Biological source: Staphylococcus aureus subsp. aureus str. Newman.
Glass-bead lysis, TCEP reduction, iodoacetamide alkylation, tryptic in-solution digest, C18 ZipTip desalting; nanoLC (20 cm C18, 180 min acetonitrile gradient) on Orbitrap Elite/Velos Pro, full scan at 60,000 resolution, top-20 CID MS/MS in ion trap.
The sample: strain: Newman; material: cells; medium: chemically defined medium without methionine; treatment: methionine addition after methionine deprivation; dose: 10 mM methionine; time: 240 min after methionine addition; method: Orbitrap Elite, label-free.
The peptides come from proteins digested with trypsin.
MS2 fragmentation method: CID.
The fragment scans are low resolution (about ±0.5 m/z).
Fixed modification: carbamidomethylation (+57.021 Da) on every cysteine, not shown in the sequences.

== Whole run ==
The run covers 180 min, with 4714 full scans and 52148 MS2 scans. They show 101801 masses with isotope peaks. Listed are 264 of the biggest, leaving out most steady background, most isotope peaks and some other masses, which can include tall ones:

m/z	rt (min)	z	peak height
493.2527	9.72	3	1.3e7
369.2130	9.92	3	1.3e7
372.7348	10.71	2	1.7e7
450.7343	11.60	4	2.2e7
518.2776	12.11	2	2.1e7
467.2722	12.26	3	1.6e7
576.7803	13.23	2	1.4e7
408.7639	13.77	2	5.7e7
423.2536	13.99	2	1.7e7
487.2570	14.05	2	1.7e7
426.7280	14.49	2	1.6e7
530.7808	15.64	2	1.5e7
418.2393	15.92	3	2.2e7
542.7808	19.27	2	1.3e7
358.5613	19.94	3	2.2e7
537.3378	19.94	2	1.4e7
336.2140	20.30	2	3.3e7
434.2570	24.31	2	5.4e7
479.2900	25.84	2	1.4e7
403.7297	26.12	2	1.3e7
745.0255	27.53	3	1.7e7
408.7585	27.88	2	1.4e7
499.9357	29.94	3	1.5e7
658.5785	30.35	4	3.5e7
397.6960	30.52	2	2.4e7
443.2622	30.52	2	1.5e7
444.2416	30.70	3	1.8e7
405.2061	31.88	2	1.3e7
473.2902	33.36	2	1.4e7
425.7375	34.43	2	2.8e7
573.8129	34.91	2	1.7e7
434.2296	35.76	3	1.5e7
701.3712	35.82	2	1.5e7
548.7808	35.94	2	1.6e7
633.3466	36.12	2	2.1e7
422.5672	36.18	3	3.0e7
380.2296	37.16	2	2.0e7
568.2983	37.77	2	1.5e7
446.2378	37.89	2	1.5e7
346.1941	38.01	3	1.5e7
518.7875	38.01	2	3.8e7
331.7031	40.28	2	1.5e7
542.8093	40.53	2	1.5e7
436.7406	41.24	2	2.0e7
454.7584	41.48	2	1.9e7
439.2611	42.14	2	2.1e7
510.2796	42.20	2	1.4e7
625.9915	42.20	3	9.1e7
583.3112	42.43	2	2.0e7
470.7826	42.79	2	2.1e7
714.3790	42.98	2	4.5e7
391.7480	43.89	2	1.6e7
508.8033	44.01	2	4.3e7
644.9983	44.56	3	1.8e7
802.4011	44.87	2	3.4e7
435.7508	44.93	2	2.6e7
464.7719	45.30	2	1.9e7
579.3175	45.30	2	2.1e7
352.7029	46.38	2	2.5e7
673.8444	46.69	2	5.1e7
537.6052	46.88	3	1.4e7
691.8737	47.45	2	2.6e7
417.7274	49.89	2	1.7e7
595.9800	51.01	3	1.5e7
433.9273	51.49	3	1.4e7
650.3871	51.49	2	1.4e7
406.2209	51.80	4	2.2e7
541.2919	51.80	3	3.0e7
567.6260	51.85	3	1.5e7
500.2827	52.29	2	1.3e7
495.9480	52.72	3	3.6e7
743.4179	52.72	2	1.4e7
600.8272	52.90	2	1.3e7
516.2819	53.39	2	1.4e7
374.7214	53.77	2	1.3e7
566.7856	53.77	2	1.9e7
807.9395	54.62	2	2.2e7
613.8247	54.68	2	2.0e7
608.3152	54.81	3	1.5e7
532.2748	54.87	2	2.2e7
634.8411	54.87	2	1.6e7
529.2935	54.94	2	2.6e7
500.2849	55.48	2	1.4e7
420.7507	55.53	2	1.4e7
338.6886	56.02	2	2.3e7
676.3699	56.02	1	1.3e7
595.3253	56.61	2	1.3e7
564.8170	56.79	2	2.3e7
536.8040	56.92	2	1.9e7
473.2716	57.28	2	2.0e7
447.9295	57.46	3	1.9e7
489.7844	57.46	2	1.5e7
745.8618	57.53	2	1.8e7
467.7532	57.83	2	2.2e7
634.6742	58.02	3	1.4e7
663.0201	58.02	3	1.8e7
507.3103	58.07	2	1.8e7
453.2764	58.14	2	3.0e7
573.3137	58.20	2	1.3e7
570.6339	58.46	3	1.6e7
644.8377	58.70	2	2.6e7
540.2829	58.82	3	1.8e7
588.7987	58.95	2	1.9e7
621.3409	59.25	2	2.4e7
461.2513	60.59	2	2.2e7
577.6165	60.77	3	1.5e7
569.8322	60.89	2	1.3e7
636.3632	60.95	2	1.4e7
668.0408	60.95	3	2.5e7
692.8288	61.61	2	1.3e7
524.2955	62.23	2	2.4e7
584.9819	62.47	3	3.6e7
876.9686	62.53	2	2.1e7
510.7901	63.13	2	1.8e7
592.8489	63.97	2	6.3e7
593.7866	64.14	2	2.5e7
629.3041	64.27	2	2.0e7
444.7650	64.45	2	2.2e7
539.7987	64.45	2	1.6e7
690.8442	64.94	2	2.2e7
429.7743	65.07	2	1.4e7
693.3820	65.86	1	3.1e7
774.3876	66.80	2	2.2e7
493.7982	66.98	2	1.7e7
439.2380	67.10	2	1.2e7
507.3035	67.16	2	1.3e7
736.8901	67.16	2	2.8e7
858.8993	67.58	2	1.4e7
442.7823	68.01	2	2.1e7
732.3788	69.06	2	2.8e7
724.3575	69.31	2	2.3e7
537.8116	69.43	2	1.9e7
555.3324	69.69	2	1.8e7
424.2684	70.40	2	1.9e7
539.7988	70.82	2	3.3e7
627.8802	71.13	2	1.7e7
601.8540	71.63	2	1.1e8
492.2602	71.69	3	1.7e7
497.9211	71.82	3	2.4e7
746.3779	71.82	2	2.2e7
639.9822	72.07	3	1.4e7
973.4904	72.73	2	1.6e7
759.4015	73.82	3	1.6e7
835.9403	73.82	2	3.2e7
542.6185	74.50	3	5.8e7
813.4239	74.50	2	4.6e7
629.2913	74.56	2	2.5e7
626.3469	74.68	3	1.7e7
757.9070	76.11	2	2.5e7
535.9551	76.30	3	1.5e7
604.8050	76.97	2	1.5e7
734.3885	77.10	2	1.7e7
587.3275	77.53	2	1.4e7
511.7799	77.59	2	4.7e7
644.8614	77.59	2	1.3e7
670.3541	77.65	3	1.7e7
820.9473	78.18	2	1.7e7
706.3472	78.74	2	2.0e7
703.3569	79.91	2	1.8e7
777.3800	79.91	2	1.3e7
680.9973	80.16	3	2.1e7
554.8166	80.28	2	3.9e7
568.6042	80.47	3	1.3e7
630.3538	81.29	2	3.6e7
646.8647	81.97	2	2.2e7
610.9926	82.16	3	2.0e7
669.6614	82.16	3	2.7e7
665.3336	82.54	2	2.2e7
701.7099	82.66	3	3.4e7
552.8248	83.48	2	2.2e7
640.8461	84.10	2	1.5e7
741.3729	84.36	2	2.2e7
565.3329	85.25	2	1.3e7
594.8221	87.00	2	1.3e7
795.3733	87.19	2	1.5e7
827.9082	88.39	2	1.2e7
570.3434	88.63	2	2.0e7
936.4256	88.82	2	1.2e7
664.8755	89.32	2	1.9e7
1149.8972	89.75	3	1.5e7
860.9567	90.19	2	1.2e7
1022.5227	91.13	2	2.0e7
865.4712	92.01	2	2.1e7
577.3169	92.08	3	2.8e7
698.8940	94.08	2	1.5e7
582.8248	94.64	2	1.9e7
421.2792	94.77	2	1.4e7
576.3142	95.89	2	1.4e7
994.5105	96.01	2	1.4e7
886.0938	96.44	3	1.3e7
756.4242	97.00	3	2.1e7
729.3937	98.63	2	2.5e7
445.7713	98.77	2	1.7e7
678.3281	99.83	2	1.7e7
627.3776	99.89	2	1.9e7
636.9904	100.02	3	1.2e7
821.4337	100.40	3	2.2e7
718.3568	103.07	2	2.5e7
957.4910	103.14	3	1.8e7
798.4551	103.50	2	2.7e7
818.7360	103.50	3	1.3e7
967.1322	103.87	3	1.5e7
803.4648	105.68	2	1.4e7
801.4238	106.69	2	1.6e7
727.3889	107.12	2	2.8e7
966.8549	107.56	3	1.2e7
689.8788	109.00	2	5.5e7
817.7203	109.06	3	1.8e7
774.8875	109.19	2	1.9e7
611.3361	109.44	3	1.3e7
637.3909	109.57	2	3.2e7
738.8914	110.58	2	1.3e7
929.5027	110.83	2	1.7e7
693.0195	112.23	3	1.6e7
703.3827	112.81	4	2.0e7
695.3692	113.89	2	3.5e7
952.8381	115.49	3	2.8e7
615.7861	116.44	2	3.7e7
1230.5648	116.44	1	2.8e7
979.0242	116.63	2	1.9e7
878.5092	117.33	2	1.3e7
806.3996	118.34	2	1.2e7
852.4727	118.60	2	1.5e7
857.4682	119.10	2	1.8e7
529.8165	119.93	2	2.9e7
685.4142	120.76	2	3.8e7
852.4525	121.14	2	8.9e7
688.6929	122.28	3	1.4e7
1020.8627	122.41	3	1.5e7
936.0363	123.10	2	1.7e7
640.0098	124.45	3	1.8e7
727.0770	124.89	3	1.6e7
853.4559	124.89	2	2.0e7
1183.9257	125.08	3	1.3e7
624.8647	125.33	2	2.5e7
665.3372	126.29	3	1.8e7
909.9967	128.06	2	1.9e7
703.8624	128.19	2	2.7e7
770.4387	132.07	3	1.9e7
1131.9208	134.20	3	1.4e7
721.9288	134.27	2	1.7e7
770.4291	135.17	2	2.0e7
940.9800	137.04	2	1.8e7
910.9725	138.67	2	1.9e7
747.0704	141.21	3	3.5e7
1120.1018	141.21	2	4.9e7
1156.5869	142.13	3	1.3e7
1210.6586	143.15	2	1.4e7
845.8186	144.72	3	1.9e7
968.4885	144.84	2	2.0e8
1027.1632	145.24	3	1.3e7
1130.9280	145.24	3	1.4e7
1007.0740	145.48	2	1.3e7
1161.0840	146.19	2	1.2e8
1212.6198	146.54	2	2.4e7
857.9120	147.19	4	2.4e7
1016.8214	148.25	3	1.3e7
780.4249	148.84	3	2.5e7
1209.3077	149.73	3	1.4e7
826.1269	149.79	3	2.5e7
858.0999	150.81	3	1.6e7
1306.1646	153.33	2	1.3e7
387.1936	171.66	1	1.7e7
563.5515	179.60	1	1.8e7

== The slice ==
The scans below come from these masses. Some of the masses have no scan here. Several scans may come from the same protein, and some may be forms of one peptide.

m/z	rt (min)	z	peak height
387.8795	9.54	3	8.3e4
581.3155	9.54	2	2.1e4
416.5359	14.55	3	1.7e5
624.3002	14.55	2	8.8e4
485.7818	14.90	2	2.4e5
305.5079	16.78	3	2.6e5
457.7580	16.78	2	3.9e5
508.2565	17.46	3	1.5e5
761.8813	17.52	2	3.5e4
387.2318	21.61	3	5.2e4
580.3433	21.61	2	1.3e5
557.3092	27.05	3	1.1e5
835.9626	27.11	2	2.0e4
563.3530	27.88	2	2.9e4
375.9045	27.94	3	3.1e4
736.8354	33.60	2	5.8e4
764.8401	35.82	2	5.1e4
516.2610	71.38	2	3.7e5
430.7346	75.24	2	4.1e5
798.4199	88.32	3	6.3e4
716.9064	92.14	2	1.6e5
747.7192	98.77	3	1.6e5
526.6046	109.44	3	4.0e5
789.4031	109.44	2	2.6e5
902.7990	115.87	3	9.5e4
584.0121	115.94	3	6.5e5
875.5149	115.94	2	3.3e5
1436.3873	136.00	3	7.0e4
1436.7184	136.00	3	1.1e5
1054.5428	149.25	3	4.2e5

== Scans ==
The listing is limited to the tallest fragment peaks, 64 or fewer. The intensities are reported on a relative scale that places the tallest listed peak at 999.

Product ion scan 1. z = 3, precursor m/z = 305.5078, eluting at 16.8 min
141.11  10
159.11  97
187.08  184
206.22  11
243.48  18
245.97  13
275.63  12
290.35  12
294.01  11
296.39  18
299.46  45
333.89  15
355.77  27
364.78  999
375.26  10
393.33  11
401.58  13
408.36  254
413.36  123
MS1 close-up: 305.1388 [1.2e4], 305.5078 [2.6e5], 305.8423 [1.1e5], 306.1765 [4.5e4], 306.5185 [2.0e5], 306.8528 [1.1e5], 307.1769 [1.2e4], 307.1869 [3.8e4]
Candidates, best first:
1. VSPTHFVK (confidence 99%)
From: Oligopeptide transport ATP-binding protein (oppD, A0A0H3K7U1)
Assignments: 159.11 a(2) | 187.08 b(2) | 299.46 precursor-H2O^3 | 355.77 y(6)-H2O^2 | 364.78 y(6)^2 | 408.36 y(7)^2

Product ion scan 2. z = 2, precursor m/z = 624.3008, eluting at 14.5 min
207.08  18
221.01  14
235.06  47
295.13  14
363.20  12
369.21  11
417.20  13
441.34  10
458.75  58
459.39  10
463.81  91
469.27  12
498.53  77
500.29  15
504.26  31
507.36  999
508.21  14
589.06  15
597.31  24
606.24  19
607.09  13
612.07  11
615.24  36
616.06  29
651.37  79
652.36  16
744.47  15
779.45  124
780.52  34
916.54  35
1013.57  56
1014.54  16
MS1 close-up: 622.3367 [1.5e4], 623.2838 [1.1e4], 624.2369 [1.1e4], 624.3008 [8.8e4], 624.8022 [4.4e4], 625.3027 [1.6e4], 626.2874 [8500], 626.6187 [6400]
Candidates, best first:
1. AYPHQFSGGQR (confidence 99%)
From: Oligopeptide transport ATP-binding protein (oppD, A0A0H3K7U1)
Assignments: 235.06 b(2) | 458.75 y(8)^2 | 498.53 y(9)-H2O^2 | 504.26 y(5) | 507.36 y(9)^2 | 597.31 b(5) | 615.24 precursor-H2O^2 | 651.37 y(6) | 652.36 y(6) 13C | 779.45 y(7) | 780.52 y(7) 13C | 916.54 y(8) | 1013.57 y(9) | 1014.54 y(9) 13C

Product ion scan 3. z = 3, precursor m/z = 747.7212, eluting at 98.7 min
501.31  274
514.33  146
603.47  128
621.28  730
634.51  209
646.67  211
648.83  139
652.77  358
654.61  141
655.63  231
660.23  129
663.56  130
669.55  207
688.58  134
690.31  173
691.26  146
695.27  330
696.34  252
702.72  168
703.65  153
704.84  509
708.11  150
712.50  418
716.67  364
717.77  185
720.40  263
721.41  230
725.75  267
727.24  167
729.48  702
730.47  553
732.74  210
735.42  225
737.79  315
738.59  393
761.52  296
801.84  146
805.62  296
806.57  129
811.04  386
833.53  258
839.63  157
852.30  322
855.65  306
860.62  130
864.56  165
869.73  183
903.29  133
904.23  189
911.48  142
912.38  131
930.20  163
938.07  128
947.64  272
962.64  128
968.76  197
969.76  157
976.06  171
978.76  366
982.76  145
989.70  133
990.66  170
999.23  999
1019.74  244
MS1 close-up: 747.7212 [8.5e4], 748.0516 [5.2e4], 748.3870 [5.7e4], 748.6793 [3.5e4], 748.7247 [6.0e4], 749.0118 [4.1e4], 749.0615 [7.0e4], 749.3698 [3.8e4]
Candidates, best first:
1. GVDFYLNKGETLAIVGESGSGK (confidence 99%)
From: Oligopeptide transport ATP-binding protein (oppD, A0A0H3K7U1)
Assignments: 621.28 y(7) | 652.77 y(14)^2 | 669.55 b(12)^2 | 695.27 b(6) | 704.84 b(13)^2 | 716.67 y(15)^2 | 720.40 y(8) | 761.52 b(14)^2 | 811.04 b(15)^2 | 833.53 y(9) | 839.63 b(16)^2 | 947.64 b(18)^2 | 976.06 b(19)^2 | 1019.74 b(20)^2

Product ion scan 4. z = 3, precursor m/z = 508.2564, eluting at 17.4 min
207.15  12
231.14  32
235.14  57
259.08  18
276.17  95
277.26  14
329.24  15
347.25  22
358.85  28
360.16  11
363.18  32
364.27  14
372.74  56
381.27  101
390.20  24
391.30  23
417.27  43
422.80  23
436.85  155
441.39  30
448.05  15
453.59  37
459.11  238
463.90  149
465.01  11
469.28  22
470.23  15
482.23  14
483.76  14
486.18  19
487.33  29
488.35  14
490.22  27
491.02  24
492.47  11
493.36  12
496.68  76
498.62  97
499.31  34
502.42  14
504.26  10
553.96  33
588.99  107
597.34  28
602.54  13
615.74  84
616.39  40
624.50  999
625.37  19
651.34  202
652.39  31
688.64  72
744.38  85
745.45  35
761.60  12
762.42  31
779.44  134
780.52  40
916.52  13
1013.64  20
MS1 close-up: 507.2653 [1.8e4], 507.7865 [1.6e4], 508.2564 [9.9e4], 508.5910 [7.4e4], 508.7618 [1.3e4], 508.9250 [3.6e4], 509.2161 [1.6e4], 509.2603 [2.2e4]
Against scan 2, this peptide measures about 275.16 Da heavier. The peaks in common include scan 2's y(6), y(7) and y(8)^2.
Candidates, best first:
1. FKAYPHQFSGGQR (confidence 99%)
From: Oligopeptide transport ATP-binding protein (oppD, A0A0H3K7U1)
Assignments: 276.17 b(2) | 347.25 b(3) | 372.74 b(6)^2 | 381.27 y(7)-H2O^2 | 390.20 y(7)^2 | 417.27 y(4) | 436.85 b(7)^2 | 459.11 y(8)^2 | 487.33 y(5)-NH3 | 553.96 b(9)^2 | 588.99 y(10)^2 | 615.74 y(11)-NH3^2 or y(11)-H2O^2 | 624.50 y(11)^2 | 651.34 y(6) | 652.39 y(6) 13C | 688.64 y(12)^2 | 744.38 b(6) | 745.45 b(6) 13C | 779.44 y(7) | 780.52 y(7) 13C

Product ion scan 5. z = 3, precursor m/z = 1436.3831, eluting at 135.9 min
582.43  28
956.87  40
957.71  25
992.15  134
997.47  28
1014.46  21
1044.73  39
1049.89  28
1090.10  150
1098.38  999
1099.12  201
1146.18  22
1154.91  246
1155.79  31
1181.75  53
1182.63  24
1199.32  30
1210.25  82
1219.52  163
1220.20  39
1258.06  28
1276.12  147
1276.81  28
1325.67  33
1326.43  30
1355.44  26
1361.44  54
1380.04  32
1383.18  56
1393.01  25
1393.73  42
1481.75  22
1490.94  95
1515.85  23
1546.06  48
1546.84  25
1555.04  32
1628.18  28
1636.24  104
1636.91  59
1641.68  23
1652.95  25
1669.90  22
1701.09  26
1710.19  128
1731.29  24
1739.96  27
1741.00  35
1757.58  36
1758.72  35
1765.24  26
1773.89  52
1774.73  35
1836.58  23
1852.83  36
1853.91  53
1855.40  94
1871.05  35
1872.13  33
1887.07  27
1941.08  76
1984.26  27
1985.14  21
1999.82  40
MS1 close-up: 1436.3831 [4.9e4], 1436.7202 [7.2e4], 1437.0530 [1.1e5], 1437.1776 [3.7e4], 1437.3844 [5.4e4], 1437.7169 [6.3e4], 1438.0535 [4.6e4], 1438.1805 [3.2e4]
Candidates, best first:
1. LIGGSGNYQFYQTNDVIEIPDANQFEIVHSELLNQNVK (confidence 99%)
From: Riboflavin biosynthesis protein RibD (ribD, A0A0H3K8V2)
Assignments: 992.15 y(17)^2 | 1044.73 y(9) | 1098.38 y(19)^2 | 1154.91 y(20)^2 | 1181.75 y(10) | 1210.25 y(21)-H2O^2 | 1219.52 y(21)^2 | 1276.12 y(22)^2 | 1393.73 y(12) | 1636.24 y(28)^2 | 1641.68 b(15)-NH3 | 1652.95 y(14)-NH3 | 1669.90 y(14) | 1852.83 b(17)-H2O | 1855.40 y(31)^2 | 1871.05 b(17) | 1872.13 b(17) 13C | 1984.26 y(34)^2 | 1999.82 b(18)

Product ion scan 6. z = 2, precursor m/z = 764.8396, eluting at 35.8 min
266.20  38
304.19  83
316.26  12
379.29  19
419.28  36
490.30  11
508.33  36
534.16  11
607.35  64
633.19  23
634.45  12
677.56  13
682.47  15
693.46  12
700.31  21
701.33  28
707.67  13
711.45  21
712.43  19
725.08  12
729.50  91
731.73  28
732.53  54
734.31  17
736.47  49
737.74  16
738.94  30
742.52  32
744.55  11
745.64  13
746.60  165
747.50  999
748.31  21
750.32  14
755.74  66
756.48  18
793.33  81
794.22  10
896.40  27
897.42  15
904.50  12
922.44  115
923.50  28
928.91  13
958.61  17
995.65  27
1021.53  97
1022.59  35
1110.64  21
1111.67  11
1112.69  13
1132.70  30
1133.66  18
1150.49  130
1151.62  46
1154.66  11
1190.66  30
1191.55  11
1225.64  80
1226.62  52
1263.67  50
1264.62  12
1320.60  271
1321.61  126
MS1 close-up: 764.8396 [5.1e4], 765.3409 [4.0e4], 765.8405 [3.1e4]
Candidates, best first:
1. AHGIEVECVDDER (confidence 99%)
From: Riboflavin biosynthesis protein RibD (ribD, A0A0H3K8V2)
Assignments: 266.20 b(3) | 304.19 y(2) | 419.28 y(3) | 508.33 b(5) | 607.35 b(6) | 729.50 y(12)^2 | 736.47 b(7) | 793.33 y(6) | 794.22 y(6) 13C | 896.40 b(8) | 897.42 b(8) 13C | 922.44 y(7) | 923.50 y(7) 13C | 995.65 b(9) | 1021.53 y(8) | 1022.59 y(8) 13C | 1110.64 b(10) | 1111.67 b(10) 13C | 1150.49 y(9) | 1151.62 y(9) 13C | 1225.64 b(11) | 1226.62 b(11) 13C | 1263.67 y(10) | 1264.62 y(10) 13C | 1320.60 y(11) | 1321.61 y(11) 13C

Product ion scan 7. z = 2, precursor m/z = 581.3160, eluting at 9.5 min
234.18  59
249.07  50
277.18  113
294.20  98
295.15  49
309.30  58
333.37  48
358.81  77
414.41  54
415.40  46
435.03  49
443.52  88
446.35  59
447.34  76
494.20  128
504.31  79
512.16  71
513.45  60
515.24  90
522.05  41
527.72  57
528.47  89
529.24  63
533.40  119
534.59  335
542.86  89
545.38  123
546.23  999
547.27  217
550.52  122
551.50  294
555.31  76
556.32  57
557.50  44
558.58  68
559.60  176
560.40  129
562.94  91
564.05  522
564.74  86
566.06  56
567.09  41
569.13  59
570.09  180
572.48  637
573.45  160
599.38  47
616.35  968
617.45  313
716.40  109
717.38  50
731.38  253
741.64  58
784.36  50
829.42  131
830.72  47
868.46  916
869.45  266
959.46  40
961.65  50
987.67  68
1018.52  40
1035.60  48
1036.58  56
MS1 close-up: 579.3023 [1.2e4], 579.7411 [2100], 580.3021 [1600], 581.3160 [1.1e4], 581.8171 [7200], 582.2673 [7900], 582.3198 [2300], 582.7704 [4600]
Candidates, best first:
1. HRHDAVLTGR (confidence 99%)
From: Riboflavin biosynthesis protein RibD (ribD, A0A0H3K8V2)
Assignments: 277.18 b(2)-NH3 | 294.20 b(2) | 446.35 y(4) | 545.38 y(5) | 546.23 b(4) | 547.27 b(4) 13C | 572.48 precursor-H2O^2 | 616.35 y(6) | 617.45 y(6) 13C | 716.40 b(6) | 717.38 b(6) 13C | 731.38 y(7) | 829.42 b(7) | 868.46 y(8) | 869.45 y(8) 13C

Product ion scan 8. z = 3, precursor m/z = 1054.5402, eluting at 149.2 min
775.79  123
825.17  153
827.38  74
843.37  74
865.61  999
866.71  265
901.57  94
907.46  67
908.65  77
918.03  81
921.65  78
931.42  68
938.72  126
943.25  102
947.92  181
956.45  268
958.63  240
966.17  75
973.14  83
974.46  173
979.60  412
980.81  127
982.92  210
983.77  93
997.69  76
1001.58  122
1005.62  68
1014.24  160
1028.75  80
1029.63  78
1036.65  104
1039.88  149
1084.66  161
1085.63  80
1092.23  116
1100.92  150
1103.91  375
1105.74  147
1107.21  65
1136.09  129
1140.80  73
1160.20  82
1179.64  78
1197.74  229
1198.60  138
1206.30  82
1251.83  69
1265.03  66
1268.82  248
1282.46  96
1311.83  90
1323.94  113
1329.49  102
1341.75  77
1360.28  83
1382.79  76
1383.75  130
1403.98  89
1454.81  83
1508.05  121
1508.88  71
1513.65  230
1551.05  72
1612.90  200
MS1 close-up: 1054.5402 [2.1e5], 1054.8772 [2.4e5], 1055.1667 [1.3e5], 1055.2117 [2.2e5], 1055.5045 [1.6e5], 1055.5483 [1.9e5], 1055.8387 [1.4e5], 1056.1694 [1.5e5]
Candidates, best first:
1. SQFM[+15.9949]DFAIQLANMVQGQTGVNPPVGAVVVK (confidence 55%)
2. SQFMDYAIQLANMVQGQTGVNPPVGAVVVK (confidence 35%)
Assignments, taking the likeliest candidate: 775.79 y(16)^2 | 825.17 y(17)^2 | 843.37 b(7) | 865.61 y(9) | 866.71 y(9) 13C | 947.92 y(19)^2 | 956.45 b(8) | 979.60 y(10) | 1014.24 b(18)^2 | 1039.88 y(21)^2 | 1084.66 b(9) | 1085.63 b(9) 13C | 1092.23 b(20)^2 | 1103.91 y(22)^2 | 1160.20 y(23)^2 | 1179.64 b(10)-H2O | 1197.74 b(10) or b(22)^2 | 1251.83 b(11)-NH3 | 1268.82 b(11) | 1382.79 b(12) | 1513.65 b(13) | 1612.90 b(14)

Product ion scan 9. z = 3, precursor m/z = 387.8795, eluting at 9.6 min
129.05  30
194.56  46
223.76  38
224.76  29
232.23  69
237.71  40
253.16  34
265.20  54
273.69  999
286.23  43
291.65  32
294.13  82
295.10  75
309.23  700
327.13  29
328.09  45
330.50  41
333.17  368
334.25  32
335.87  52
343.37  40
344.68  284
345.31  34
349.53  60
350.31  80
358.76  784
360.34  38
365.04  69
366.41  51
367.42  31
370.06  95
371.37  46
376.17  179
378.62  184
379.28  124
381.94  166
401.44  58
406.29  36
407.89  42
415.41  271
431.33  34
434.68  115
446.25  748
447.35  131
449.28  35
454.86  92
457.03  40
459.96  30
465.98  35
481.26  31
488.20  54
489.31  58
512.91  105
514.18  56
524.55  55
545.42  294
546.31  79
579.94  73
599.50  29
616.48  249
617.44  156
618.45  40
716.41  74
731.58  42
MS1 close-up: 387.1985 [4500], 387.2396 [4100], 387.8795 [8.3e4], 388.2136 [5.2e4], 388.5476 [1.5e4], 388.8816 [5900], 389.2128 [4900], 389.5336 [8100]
The same neutral mass as scan 7, in a different charge state and at about the same time. The peaks in common include scan 7's b(2), b(6), y(4), y(5), y(6) and y(7).
Candidates, best first:
1. HRHDAVLTGR (confidence 99%)
From: Riboflavin biosynthesis protein RibD (ribD, A0A0H3K8V2)
Assignments: 232.23 y(2) | 294.13 b(2) | 333.17 y(3) | 358.76 b(6)^2 | 381.94 precursor-H2O^3 | 415.41 b(7)^2 | 431.33 b(3) | 434.68 y(8)^2 | 446.25 y(4) | 447.35 y(4) 13C | 512.91 y(9)^2 | 545.42 y(5) | 616.48 y(6) | 716.41 b(6) | 731.58 y(7)

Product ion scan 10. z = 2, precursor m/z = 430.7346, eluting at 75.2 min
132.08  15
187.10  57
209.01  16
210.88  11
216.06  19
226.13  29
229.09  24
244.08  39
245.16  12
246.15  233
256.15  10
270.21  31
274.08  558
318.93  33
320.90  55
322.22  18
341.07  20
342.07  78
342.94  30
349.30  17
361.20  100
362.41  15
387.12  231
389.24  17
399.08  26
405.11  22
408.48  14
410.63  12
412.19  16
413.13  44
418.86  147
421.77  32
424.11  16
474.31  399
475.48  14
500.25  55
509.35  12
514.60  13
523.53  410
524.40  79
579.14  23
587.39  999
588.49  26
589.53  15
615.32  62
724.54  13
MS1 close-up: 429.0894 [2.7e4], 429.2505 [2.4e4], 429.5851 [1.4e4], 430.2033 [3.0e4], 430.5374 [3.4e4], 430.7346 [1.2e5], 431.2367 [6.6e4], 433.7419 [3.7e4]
Candidates, best first:
1. SWLLDAR (confidence 99%)
From: Oligopeptide transport ATP-binding protein (oppD, A0A0H3K7U1)
Assignments: 229.09 y(2)-NH3 | 246.15 y(2) or a(2) | 274.08 b(2) | 361.20 y(3) | 387.12 b(3) | 421.77 precursor-H2O^2 | 474.31 y(4) | 475.48 y(4) 13C | 500.25 b(4) | 587.39 y(5) | 588.49 y(5) 13C | 615.32 b(5)

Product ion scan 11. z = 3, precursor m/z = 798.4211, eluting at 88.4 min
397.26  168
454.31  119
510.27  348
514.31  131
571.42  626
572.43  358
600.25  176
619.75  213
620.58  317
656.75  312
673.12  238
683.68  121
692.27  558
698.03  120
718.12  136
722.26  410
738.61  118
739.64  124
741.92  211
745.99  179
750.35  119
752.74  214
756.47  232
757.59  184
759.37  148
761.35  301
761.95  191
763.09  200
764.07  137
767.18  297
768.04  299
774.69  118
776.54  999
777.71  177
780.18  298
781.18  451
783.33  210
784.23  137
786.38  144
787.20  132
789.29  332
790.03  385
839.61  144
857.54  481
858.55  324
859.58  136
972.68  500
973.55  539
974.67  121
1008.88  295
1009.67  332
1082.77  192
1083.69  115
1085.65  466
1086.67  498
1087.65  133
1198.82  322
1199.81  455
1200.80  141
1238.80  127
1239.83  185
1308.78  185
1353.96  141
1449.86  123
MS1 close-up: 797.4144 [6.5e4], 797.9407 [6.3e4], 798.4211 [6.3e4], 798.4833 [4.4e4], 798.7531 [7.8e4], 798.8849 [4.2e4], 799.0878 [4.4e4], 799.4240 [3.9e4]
Candidates, best first: no peptide assigned

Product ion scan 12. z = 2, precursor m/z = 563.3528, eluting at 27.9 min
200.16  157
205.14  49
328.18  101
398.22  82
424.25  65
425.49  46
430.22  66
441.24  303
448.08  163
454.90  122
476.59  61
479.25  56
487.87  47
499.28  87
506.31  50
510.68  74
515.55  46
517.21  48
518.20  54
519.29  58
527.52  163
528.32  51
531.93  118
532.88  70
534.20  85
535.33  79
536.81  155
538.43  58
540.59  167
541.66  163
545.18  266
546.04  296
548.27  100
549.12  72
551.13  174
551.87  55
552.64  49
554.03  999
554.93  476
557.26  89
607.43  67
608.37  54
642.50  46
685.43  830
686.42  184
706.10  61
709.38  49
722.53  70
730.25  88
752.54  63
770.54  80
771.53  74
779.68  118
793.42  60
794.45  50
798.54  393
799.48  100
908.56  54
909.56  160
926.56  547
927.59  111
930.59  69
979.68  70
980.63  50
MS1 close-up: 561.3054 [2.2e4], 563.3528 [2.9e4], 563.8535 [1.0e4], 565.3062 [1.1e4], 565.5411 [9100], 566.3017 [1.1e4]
Candidates, best first:
1. AKQLPQITVK (confidence 99%)
From: Riboflavin biosynthesis protein RibD (ribD, A0A0H3K8V2)
Assignments: 200.16 b(2) | 328.18 b(3) | 424.25 b(4)-NH3 | 441.24 b(4) | 454.90 y(8)-H2O^2 | 538.43 b(5) | 554.03 precursor-H2O^2 | 685.43 y(6) | 686.42 y(6) 13C | 798.54 y(7) | 799.48 y(7) 13C | 908.56 y(8)-H2O | 909.56 y(8)-NH3 | 926.56 y(8) | 927.59 y(8) 13C | 979.68 b(9) | 980.63 b(9) 13C

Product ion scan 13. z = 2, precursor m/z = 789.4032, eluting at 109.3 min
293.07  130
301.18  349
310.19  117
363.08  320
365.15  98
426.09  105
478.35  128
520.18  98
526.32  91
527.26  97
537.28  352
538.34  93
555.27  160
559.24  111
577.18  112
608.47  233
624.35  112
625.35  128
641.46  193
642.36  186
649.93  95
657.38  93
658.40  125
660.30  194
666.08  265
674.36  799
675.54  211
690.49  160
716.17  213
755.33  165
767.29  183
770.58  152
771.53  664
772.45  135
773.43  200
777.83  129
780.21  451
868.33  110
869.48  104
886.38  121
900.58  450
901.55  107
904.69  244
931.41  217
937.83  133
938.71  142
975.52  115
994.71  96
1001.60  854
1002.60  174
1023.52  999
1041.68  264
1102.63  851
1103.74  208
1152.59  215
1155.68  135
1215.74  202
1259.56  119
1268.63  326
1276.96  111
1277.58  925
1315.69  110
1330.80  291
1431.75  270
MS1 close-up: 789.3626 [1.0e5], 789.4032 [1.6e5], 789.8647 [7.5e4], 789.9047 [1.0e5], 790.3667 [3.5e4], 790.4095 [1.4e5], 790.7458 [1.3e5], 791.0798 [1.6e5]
Candidates, best first:
1. SCDLTTILHNLYK (confidence 99%)
From: Riboflavin biosynthesis protein RibD (ribD, A0A0H3K8V2)
Assignments: 310.19 y(2) | 363.08 b(3) | 537.28 y(4) | 538.34 y(4) 13C | 559.24 b(5)-H2O | 577.18 b(5) | 608.47 y(10)^2 | 657.38 y(5)-NH3 | 660.30 b(6)-H2O | 666.08 y(11)^2 | 674.36 y(5) | 675.54 y(5) 13C | 773.43 b(7)-H2O | 780.21 precursor-H2O^2 | 886.38 b(8)-H2O | 900.58 y(7) | 901.55 y(7) 13C | 1001.60 y(8) | 1002.60 y(8) 13C | 1023.52 b(9)-H2O | 1041.68 b(9) | 1102.63 y(9) | 1103.74 y(9) 13C | 1155.68 b(10) | 1215.74 y(10) | 1268.63 b(11) | 1330.80 y(11) | 1431.75 b(12)

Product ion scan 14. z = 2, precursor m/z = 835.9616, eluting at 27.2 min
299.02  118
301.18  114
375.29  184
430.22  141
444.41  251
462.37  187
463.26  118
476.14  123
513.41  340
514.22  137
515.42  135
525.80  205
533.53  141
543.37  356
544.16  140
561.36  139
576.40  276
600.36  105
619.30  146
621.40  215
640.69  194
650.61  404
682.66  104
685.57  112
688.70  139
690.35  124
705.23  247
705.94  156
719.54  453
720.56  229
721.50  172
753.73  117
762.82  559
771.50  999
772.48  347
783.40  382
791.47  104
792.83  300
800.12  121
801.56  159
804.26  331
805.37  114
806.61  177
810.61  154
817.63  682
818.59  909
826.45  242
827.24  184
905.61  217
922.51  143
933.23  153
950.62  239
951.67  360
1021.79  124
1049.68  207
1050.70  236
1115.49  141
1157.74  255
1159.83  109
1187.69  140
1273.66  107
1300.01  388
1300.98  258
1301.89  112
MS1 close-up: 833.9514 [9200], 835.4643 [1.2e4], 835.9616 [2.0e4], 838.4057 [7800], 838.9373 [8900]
Candidates, best first: unassigned

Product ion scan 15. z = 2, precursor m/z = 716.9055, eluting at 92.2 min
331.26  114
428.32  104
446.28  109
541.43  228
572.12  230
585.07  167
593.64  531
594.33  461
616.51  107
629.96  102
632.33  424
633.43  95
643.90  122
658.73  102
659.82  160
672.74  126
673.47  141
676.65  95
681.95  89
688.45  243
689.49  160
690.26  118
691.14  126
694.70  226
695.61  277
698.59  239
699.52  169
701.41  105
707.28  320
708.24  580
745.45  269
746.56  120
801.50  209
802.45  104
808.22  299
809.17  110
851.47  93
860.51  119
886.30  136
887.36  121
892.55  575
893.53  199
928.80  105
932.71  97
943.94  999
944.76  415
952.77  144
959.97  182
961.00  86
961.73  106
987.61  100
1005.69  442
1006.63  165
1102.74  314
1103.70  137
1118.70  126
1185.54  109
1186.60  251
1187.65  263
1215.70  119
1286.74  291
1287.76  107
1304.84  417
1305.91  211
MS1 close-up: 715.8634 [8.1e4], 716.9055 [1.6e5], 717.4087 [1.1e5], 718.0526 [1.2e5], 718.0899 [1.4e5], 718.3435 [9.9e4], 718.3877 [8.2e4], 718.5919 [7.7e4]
Candidates, best first:
1. KGEILFLGEDLAK (confidence 99%)
From: Oligopeptide transport ATP-binding protein (oppD, A0A0H3K7U1)
Assignments: 331.26 y(3) | 428.32 b(4) | 446.28 y(4) | 541.43 b(5) | 632.33 y(6) | 633.43 y(6) 13C | 643.90 b(12)^2 or y(12)-H2O^2 | 688.45 b(6) | 708.24 precursor-H2O^2 | 745.45 y(7) | 746.56 y(7) 13C | 801.50 b(7) | 802.45 b(7) 13C | 892.55 y(8) | 893.53 y(8) 13C | 987.61 b(9) | 1005.69 y(9) | 1006.63 y(9) 13C | 1102.74 b(10) | 1103.70 b(10) 13C | 1118.70 y(10) | 1215.70 b(11) | 1286.74 b(12) | 1304.84 y(12) | 1305.91 y(12) 13C

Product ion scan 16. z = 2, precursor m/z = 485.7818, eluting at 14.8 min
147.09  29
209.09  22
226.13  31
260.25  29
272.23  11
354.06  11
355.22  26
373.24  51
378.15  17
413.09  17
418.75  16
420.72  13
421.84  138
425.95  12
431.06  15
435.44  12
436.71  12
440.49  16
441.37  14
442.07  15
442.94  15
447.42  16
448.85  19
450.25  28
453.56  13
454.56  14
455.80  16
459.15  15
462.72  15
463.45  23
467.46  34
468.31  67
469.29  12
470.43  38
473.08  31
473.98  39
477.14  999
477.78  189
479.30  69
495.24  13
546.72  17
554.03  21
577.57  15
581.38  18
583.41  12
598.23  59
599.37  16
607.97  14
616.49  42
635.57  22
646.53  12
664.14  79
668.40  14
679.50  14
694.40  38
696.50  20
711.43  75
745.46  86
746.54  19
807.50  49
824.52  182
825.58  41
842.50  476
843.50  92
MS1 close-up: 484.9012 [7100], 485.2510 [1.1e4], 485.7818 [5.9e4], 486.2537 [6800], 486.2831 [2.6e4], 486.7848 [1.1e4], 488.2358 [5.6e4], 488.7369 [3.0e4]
Candidates, best first:
1. KPENELIK (confidence 99%)
From: Oligopeptide transport ATP-binding protein (oppD, A0A0H3K7U1)
Assignments: 147.09 y(1) | 209.09 b(2)-NH3 | 226.13 b(2) | 260.25 y(2) | 355.22 b(3) | 421.84 y(7)^2 | 477.14 precursor-H2O^2 | 598.23 b(5) | 616.49 y(5) | 694.40 b(6)-NH3 | 711.43 b(6) | 745.46 y(6) | 746.54 y(6) 13C | 807.50 b(7)-NH3 | 824.52 b(7) | 825.58 b(7) 13C | 842.50 y(7) | 843.50 y(7) 13C

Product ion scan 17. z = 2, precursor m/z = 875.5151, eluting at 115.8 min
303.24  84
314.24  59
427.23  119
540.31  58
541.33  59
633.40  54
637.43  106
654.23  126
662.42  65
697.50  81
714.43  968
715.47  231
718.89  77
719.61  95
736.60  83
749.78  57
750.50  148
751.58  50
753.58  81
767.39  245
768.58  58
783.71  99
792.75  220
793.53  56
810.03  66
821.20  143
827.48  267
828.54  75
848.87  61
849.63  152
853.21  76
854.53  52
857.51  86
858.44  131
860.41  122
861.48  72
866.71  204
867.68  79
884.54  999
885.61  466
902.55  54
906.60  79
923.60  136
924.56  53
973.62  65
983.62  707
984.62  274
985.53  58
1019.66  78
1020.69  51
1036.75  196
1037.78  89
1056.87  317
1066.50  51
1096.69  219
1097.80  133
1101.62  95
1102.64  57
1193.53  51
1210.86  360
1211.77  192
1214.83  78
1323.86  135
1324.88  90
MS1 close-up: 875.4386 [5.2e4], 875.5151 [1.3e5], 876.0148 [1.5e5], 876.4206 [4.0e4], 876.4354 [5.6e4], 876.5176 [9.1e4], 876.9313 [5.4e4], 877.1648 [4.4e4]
Candidates, best first:
1. ALEILNLVGLPNAEKR (confidence 99%)
From: Oligopeptide transport ATP-binding protein (oppD, A0A0H3K7U1)
Assignments: 303.24 y(2) | 314.24 b(3) | 427.23 b(4) | 540.31 b(5) | 637.43 b(6)-NH3 | 662.42 y(12)^2 | 697.50 y(6)-NH3 | 714.43 y(6) | 715.47 y(6) 13C | 718.89 y(13)^2 | 750.50 b(7)-NH3 | 751.58 b(7)-NH3 13C | 767.39 b(7) | 768.58 b(7) 13C | 783.71 y(14)^2 | 827.48 y(7) | 828.54 y(7) 13C | 849.63 b(8)-NH3 | 884.54 y(8) | 885.61 y(8) 13C | 906.60 b(9)-NH3 | 923.60 b(9) | 924.56 b(9) 13C | 983.62 y(9) | 984.62 y(9) 13C | 1019.66 b(10)-NH3 | 1020.69 b(10)-NH3 13C | 1036.75 b(10) | 1037.78 b(10) 13C | 1096.69 y(10) | 1097.80 y(10) 13C | 1210.86 y(11) | 1211.77 y(11) 13C | 1323.86 y(12) | 1324.88 y(12) 13C

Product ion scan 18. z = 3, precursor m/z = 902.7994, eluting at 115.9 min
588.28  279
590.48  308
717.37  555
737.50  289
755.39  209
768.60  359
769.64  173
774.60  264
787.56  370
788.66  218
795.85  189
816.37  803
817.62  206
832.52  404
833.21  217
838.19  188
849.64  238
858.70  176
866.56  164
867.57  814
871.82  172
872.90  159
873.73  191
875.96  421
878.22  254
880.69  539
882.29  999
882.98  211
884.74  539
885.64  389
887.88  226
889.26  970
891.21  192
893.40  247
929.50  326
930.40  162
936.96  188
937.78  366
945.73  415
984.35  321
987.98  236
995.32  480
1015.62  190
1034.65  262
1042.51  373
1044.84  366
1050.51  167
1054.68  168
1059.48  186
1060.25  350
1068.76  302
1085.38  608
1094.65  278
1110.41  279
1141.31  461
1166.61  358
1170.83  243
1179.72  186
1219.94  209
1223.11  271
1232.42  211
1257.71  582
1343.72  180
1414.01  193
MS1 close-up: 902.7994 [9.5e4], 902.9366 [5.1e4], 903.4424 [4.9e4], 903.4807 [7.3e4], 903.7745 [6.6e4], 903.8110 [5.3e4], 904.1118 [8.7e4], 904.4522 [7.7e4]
Candidates, best first: unassigned

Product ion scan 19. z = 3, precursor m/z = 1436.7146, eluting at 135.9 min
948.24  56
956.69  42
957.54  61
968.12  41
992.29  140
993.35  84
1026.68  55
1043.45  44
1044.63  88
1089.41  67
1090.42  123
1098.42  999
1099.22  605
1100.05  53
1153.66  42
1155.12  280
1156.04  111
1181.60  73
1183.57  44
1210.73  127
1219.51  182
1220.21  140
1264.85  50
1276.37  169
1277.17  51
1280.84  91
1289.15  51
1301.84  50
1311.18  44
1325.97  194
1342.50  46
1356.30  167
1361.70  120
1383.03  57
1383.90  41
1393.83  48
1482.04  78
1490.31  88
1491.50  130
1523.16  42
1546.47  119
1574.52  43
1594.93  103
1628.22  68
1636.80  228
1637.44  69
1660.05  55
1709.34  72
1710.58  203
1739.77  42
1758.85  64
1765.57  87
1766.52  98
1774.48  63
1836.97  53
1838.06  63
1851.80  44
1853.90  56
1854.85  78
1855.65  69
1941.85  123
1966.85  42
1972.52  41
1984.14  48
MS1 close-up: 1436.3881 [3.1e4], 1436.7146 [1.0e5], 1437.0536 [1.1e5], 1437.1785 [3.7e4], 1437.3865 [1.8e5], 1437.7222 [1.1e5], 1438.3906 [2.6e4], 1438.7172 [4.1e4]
Relative to scan 5, the neutral mass is about 0.99 Da heavier. The peaks in common include that scan's y(9), y(10), y(19)^2, y(20)^2, y(21)^2 and y(22)^2.
Candidates, best first:
1. LIGGSGNYQFYQTNDVIEIPDAN[+0.9840]QFEIVHSELLNQNVK (confidence 55%)
2. LIGGSGNYQFYQTNDVIEIPDANQ[+0.9840]FEIVHSELLNQNVK (confidence 30%)
3. LIGGSGNYQFYQTNDVIEIPDANQFEIVHSELLNQNVK at M+1 (confidence 5%)
From: Riboflavin biosynthesis protein RibD (ribD, A0A0H3K8V2)
Assignments, taking the likeliest candidate: 957.54 y(8) | 1044.63 y(9) | 1098.42 y(19)^2 | 1155.12 y(20)^2 | 1181.60 y(10) | 1183.57 b(11)-NH3 | 1210.73 y(21)-H2O^2 | 1219.51 y(21)^2 | 1276.37 y(22)^2 | 1280.84 y(11) | 1325.97 y(23)^2 | 1361.70 y(36)^3 | 1636.80 y(28)^2 | 1739.77 b(16)-H2O | 1984.14 y(17)

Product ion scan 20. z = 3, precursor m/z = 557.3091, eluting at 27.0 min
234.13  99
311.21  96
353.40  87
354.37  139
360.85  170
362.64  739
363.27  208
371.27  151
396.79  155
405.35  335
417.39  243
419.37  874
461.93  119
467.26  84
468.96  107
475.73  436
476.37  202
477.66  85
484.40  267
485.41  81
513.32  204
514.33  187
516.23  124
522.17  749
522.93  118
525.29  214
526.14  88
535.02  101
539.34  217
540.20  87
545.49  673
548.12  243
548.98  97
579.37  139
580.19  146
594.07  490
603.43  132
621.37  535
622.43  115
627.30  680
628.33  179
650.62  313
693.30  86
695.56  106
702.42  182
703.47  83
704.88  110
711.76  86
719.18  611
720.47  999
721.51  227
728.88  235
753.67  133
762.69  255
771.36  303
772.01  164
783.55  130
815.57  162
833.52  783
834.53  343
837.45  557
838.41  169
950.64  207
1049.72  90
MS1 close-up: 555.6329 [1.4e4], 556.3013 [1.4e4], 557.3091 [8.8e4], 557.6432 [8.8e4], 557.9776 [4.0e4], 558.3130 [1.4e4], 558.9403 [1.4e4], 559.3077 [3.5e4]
Candidates, best first:
1. GRPSDNPLIVHIHSK (confidence 99%)
From: Threonylcarbamoyl-AMP synthase (NWMN_2020, A0A0H3K9Q8)
Assignments: 234.13 y(2) | 311.21 b(3) | 360.85 y(6)^2 | 362.64 b(7)^2 | 371.27 y(3) | 417.39 y(7)^2 | 419.37 b(8)^2 | 475.73 b(9)^2 | 484.40 y(4) | 485.41 y(4) 13C | 513.32 b(5) or y(9)-H2O^2 | 522.17 y(9)^2 | 525.29 b(10)^2 | 579.37 y(10)^2 | 594.07 b(11)^2 | 621.37 y(5) | 622.43 y(5) 13C | 627.30 b(6) | 628.33 b(6) 13C | 650.62 b(12)^2 | 702.42 y(6)-H2O | 703.47 y(6)-H2O 13C | 719.18 b(13)^2 | 720.47 y(6) | 721.51 y(6) 13C | 728.88 y(13)^2 | 762.69 b(14)^2 | 833.52 y(7) | 834.53 y(7) 13C | 837.45 b(8) | 838.41 b(8) 13C | 950.64 b(9) | 1049.72 b(10)

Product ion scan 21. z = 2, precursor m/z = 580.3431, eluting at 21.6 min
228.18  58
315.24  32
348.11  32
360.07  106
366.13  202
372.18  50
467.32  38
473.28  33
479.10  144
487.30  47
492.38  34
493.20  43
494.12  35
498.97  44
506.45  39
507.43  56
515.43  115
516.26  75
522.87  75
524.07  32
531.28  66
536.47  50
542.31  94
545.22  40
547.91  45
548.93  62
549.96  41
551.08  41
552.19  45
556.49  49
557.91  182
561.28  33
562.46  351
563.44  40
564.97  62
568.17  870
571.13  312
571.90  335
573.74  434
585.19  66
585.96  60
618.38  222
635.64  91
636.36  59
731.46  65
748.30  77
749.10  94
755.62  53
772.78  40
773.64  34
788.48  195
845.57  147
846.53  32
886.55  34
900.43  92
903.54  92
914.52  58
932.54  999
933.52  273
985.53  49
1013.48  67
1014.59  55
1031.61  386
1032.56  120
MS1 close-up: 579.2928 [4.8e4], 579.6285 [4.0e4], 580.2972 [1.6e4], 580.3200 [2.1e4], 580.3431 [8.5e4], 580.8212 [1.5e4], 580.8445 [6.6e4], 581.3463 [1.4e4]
Candidates, best first:
1. KVSGGLSSVAVR (confidence 99%)
From: Threonylcarbamoyl-AMP synthase (NWMN_2020, A0A0H3K9Q8)
Assignments: 228.18 b(2) | 315.24 b(3) | 366.13 y(7)^2 | 372.18 b(4) | 531.28 y(5) | 542.31 b(6) | 571.13 precursor-H2O^2 | 618.38 y(6) | 731.46 y(7) | 788.48 y(8) | 845.57 y(9) | 846.53 y(9) 13C | 886.55 b(10) | 914.52 y(10)-H2O | 932.54 y(10) | 933.52 y(10) 13C | 985.53 b(11) | 1031.61 y(11) | 1032.56 y(11) 13C

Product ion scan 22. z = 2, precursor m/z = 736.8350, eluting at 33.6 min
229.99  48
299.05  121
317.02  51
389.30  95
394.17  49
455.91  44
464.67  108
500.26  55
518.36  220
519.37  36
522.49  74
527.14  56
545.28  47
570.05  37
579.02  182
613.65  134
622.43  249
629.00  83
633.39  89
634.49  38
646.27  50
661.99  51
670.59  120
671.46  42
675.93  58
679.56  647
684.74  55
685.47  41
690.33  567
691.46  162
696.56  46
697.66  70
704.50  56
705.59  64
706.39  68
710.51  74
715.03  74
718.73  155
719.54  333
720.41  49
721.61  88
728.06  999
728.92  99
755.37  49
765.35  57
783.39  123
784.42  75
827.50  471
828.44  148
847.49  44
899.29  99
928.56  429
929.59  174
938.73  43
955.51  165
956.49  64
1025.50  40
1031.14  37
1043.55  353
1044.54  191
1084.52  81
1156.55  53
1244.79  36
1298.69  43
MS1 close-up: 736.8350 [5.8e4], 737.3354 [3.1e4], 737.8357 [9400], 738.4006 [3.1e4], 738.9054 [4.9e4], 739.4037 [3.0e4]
Candidates, best first:
1. DNSLDTHGDETLR (confidence 70%)
2. DNSLDTHGDETIR (confidence 30%)
From: Riboflavin biosynthesis protein RibD (ribD, A0A0H3K8V2)
Assignments, taking the likeliest candidate: 229.99 b(2) | 299.05 b(3)-H2O | 389.30 y(3) | 464.67 y(8)^2 | 500.26 y(4)-H2O | 518.36 y(4) | 519.37 y(4) 13C | 522.49 y(9)^2 | 545.28 b(5) | 579.02 y(10)^2 | 622.43 y(11)^2 | 633.39 y(5) | 634.49 y(5) 13C | 646.27 b(6) | 670.59 y(12)-H2O^2 | 679.56 y(12)^2 | 690.33 y(6) | 691.46 y(6) 13C | 728.06 precursor-H2O^2 | 755.37 a(7) | 765.35 b(7)-H2O | 783.39 b(7) | 784.42 b(7) 13C | 827.50 y(7) | 828.44 y(7) 13C | 928.56 y(8) | 929.59 y(8) 13C | 955.51 b(9) | 956.49 b(9) 13C | 1025.50 y(9)-H2O | 1043.55 y(9) | 1044.54 y(9) 13C | 1084.52 b(10) | 1156.55 y(10) | 1298.69 b(12)

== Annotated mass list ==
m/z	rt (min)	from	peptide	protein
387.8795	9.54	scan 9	HRHDAVLTGR	ribD
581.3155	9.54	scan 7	HRHDAVLTGR	ribD
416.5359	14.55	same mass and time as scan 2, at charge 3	AYPHQFSGGQR	oppD
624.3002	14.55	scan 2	AYPHQFSGGQR	oppD
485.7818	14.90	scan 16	KPENELIK	oppD
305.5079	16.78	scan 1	VSPTHFVK	oppD
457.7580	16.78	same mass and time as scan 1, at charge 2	VSPTHFVK	oppD
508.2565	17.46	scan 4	FKAYPHQFSGGQR	oppD
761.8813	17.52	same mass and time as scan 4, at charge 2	FKAYPHQFSGGQR	oppD
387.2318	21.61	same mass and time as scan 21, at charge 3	KVSGGLSSVAVR	Threonylcarbamoyl-AMP synthase (A0A0H3K9Q8)
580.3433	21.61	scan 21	KVSGGLSSVAVR	Threonylcarbamoyl-AMP synthase (A0A0H3K9Q8)
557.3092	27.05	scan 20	GRPSDNPLIVHIHSK	Threonylcarbamoyl-AMP synthase (A0A0H3K9Q8)
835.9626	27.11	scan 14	unlabelled	-
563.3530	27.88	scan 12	AKQLPQITVK	ribD
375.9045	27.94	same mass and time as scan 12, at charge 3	AKQLPQITVK	ribD
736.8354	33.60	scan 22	DNSLDTHGDETLR (I or L uncertain)	ribD
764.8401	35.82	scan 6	AHGIEVECVDDER	ribD
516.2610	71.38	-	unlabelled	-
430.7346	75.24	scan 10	SWLLDAR	oppD
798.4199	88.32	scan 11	unlabelled	-
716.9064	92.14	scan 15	KGEILFLGEDLAK	oppD
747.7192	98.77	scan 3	GVDFYLNKGETLAIVGESGSGK	oppD
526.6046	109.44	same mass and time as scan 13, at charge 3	SCDLTTILHNLYK	ribD
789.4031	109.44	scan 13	SCDLTTILHNLYK	ribD
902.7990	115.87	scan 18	unlabelled	-
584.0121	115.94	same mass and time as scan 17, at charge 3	ALEILNLVGLPNAEKR	oppD
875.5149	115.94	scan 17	ALEILNLVGLPNAEKR	oppD
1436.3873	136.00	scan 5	LIGGSGNYQFYQTNDVIEIPDANQFEIVHSELLNQNVK	ribD
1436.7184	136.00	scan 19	LIGGSGNYQFYQTNDVIEIPDAN[+0.9840]QFEIVHSELLNQNVK (modification uncertain)	ribD
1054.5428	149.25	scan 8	SQFM[+15.9949]DFAIQLANMVQGQTGVNPPVGAVVVK (uncertain)	-

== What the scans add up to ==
- Scans 1, 2, 3, 4, 10, 15, 16 and 17: 8 peptides of Oligopeptide transport ATP-binding protein (oppD, A0A0H3K7U1). These scans cover residues 27-48, 68-88, 134-162 and 311-325 of its 360 residues.
- Scans 5, 6, 7, 9, 12, 13, 19 and 22: 6 peptides of Riboflavin biosynthesis protein RibD (ribD, A0A0H3K8V2). These scans cover residues 100-125, 138-147, 180-189, 257-269 and 304-341 of its 347 residues.
- Scans 20 and 21: 2 peptides of Threonylcarbamoyl-AMP synthase (NWMN_2020, A0A0H3K9Q8). These scans cover residues 62-76 and 116-127 of its 348 residues.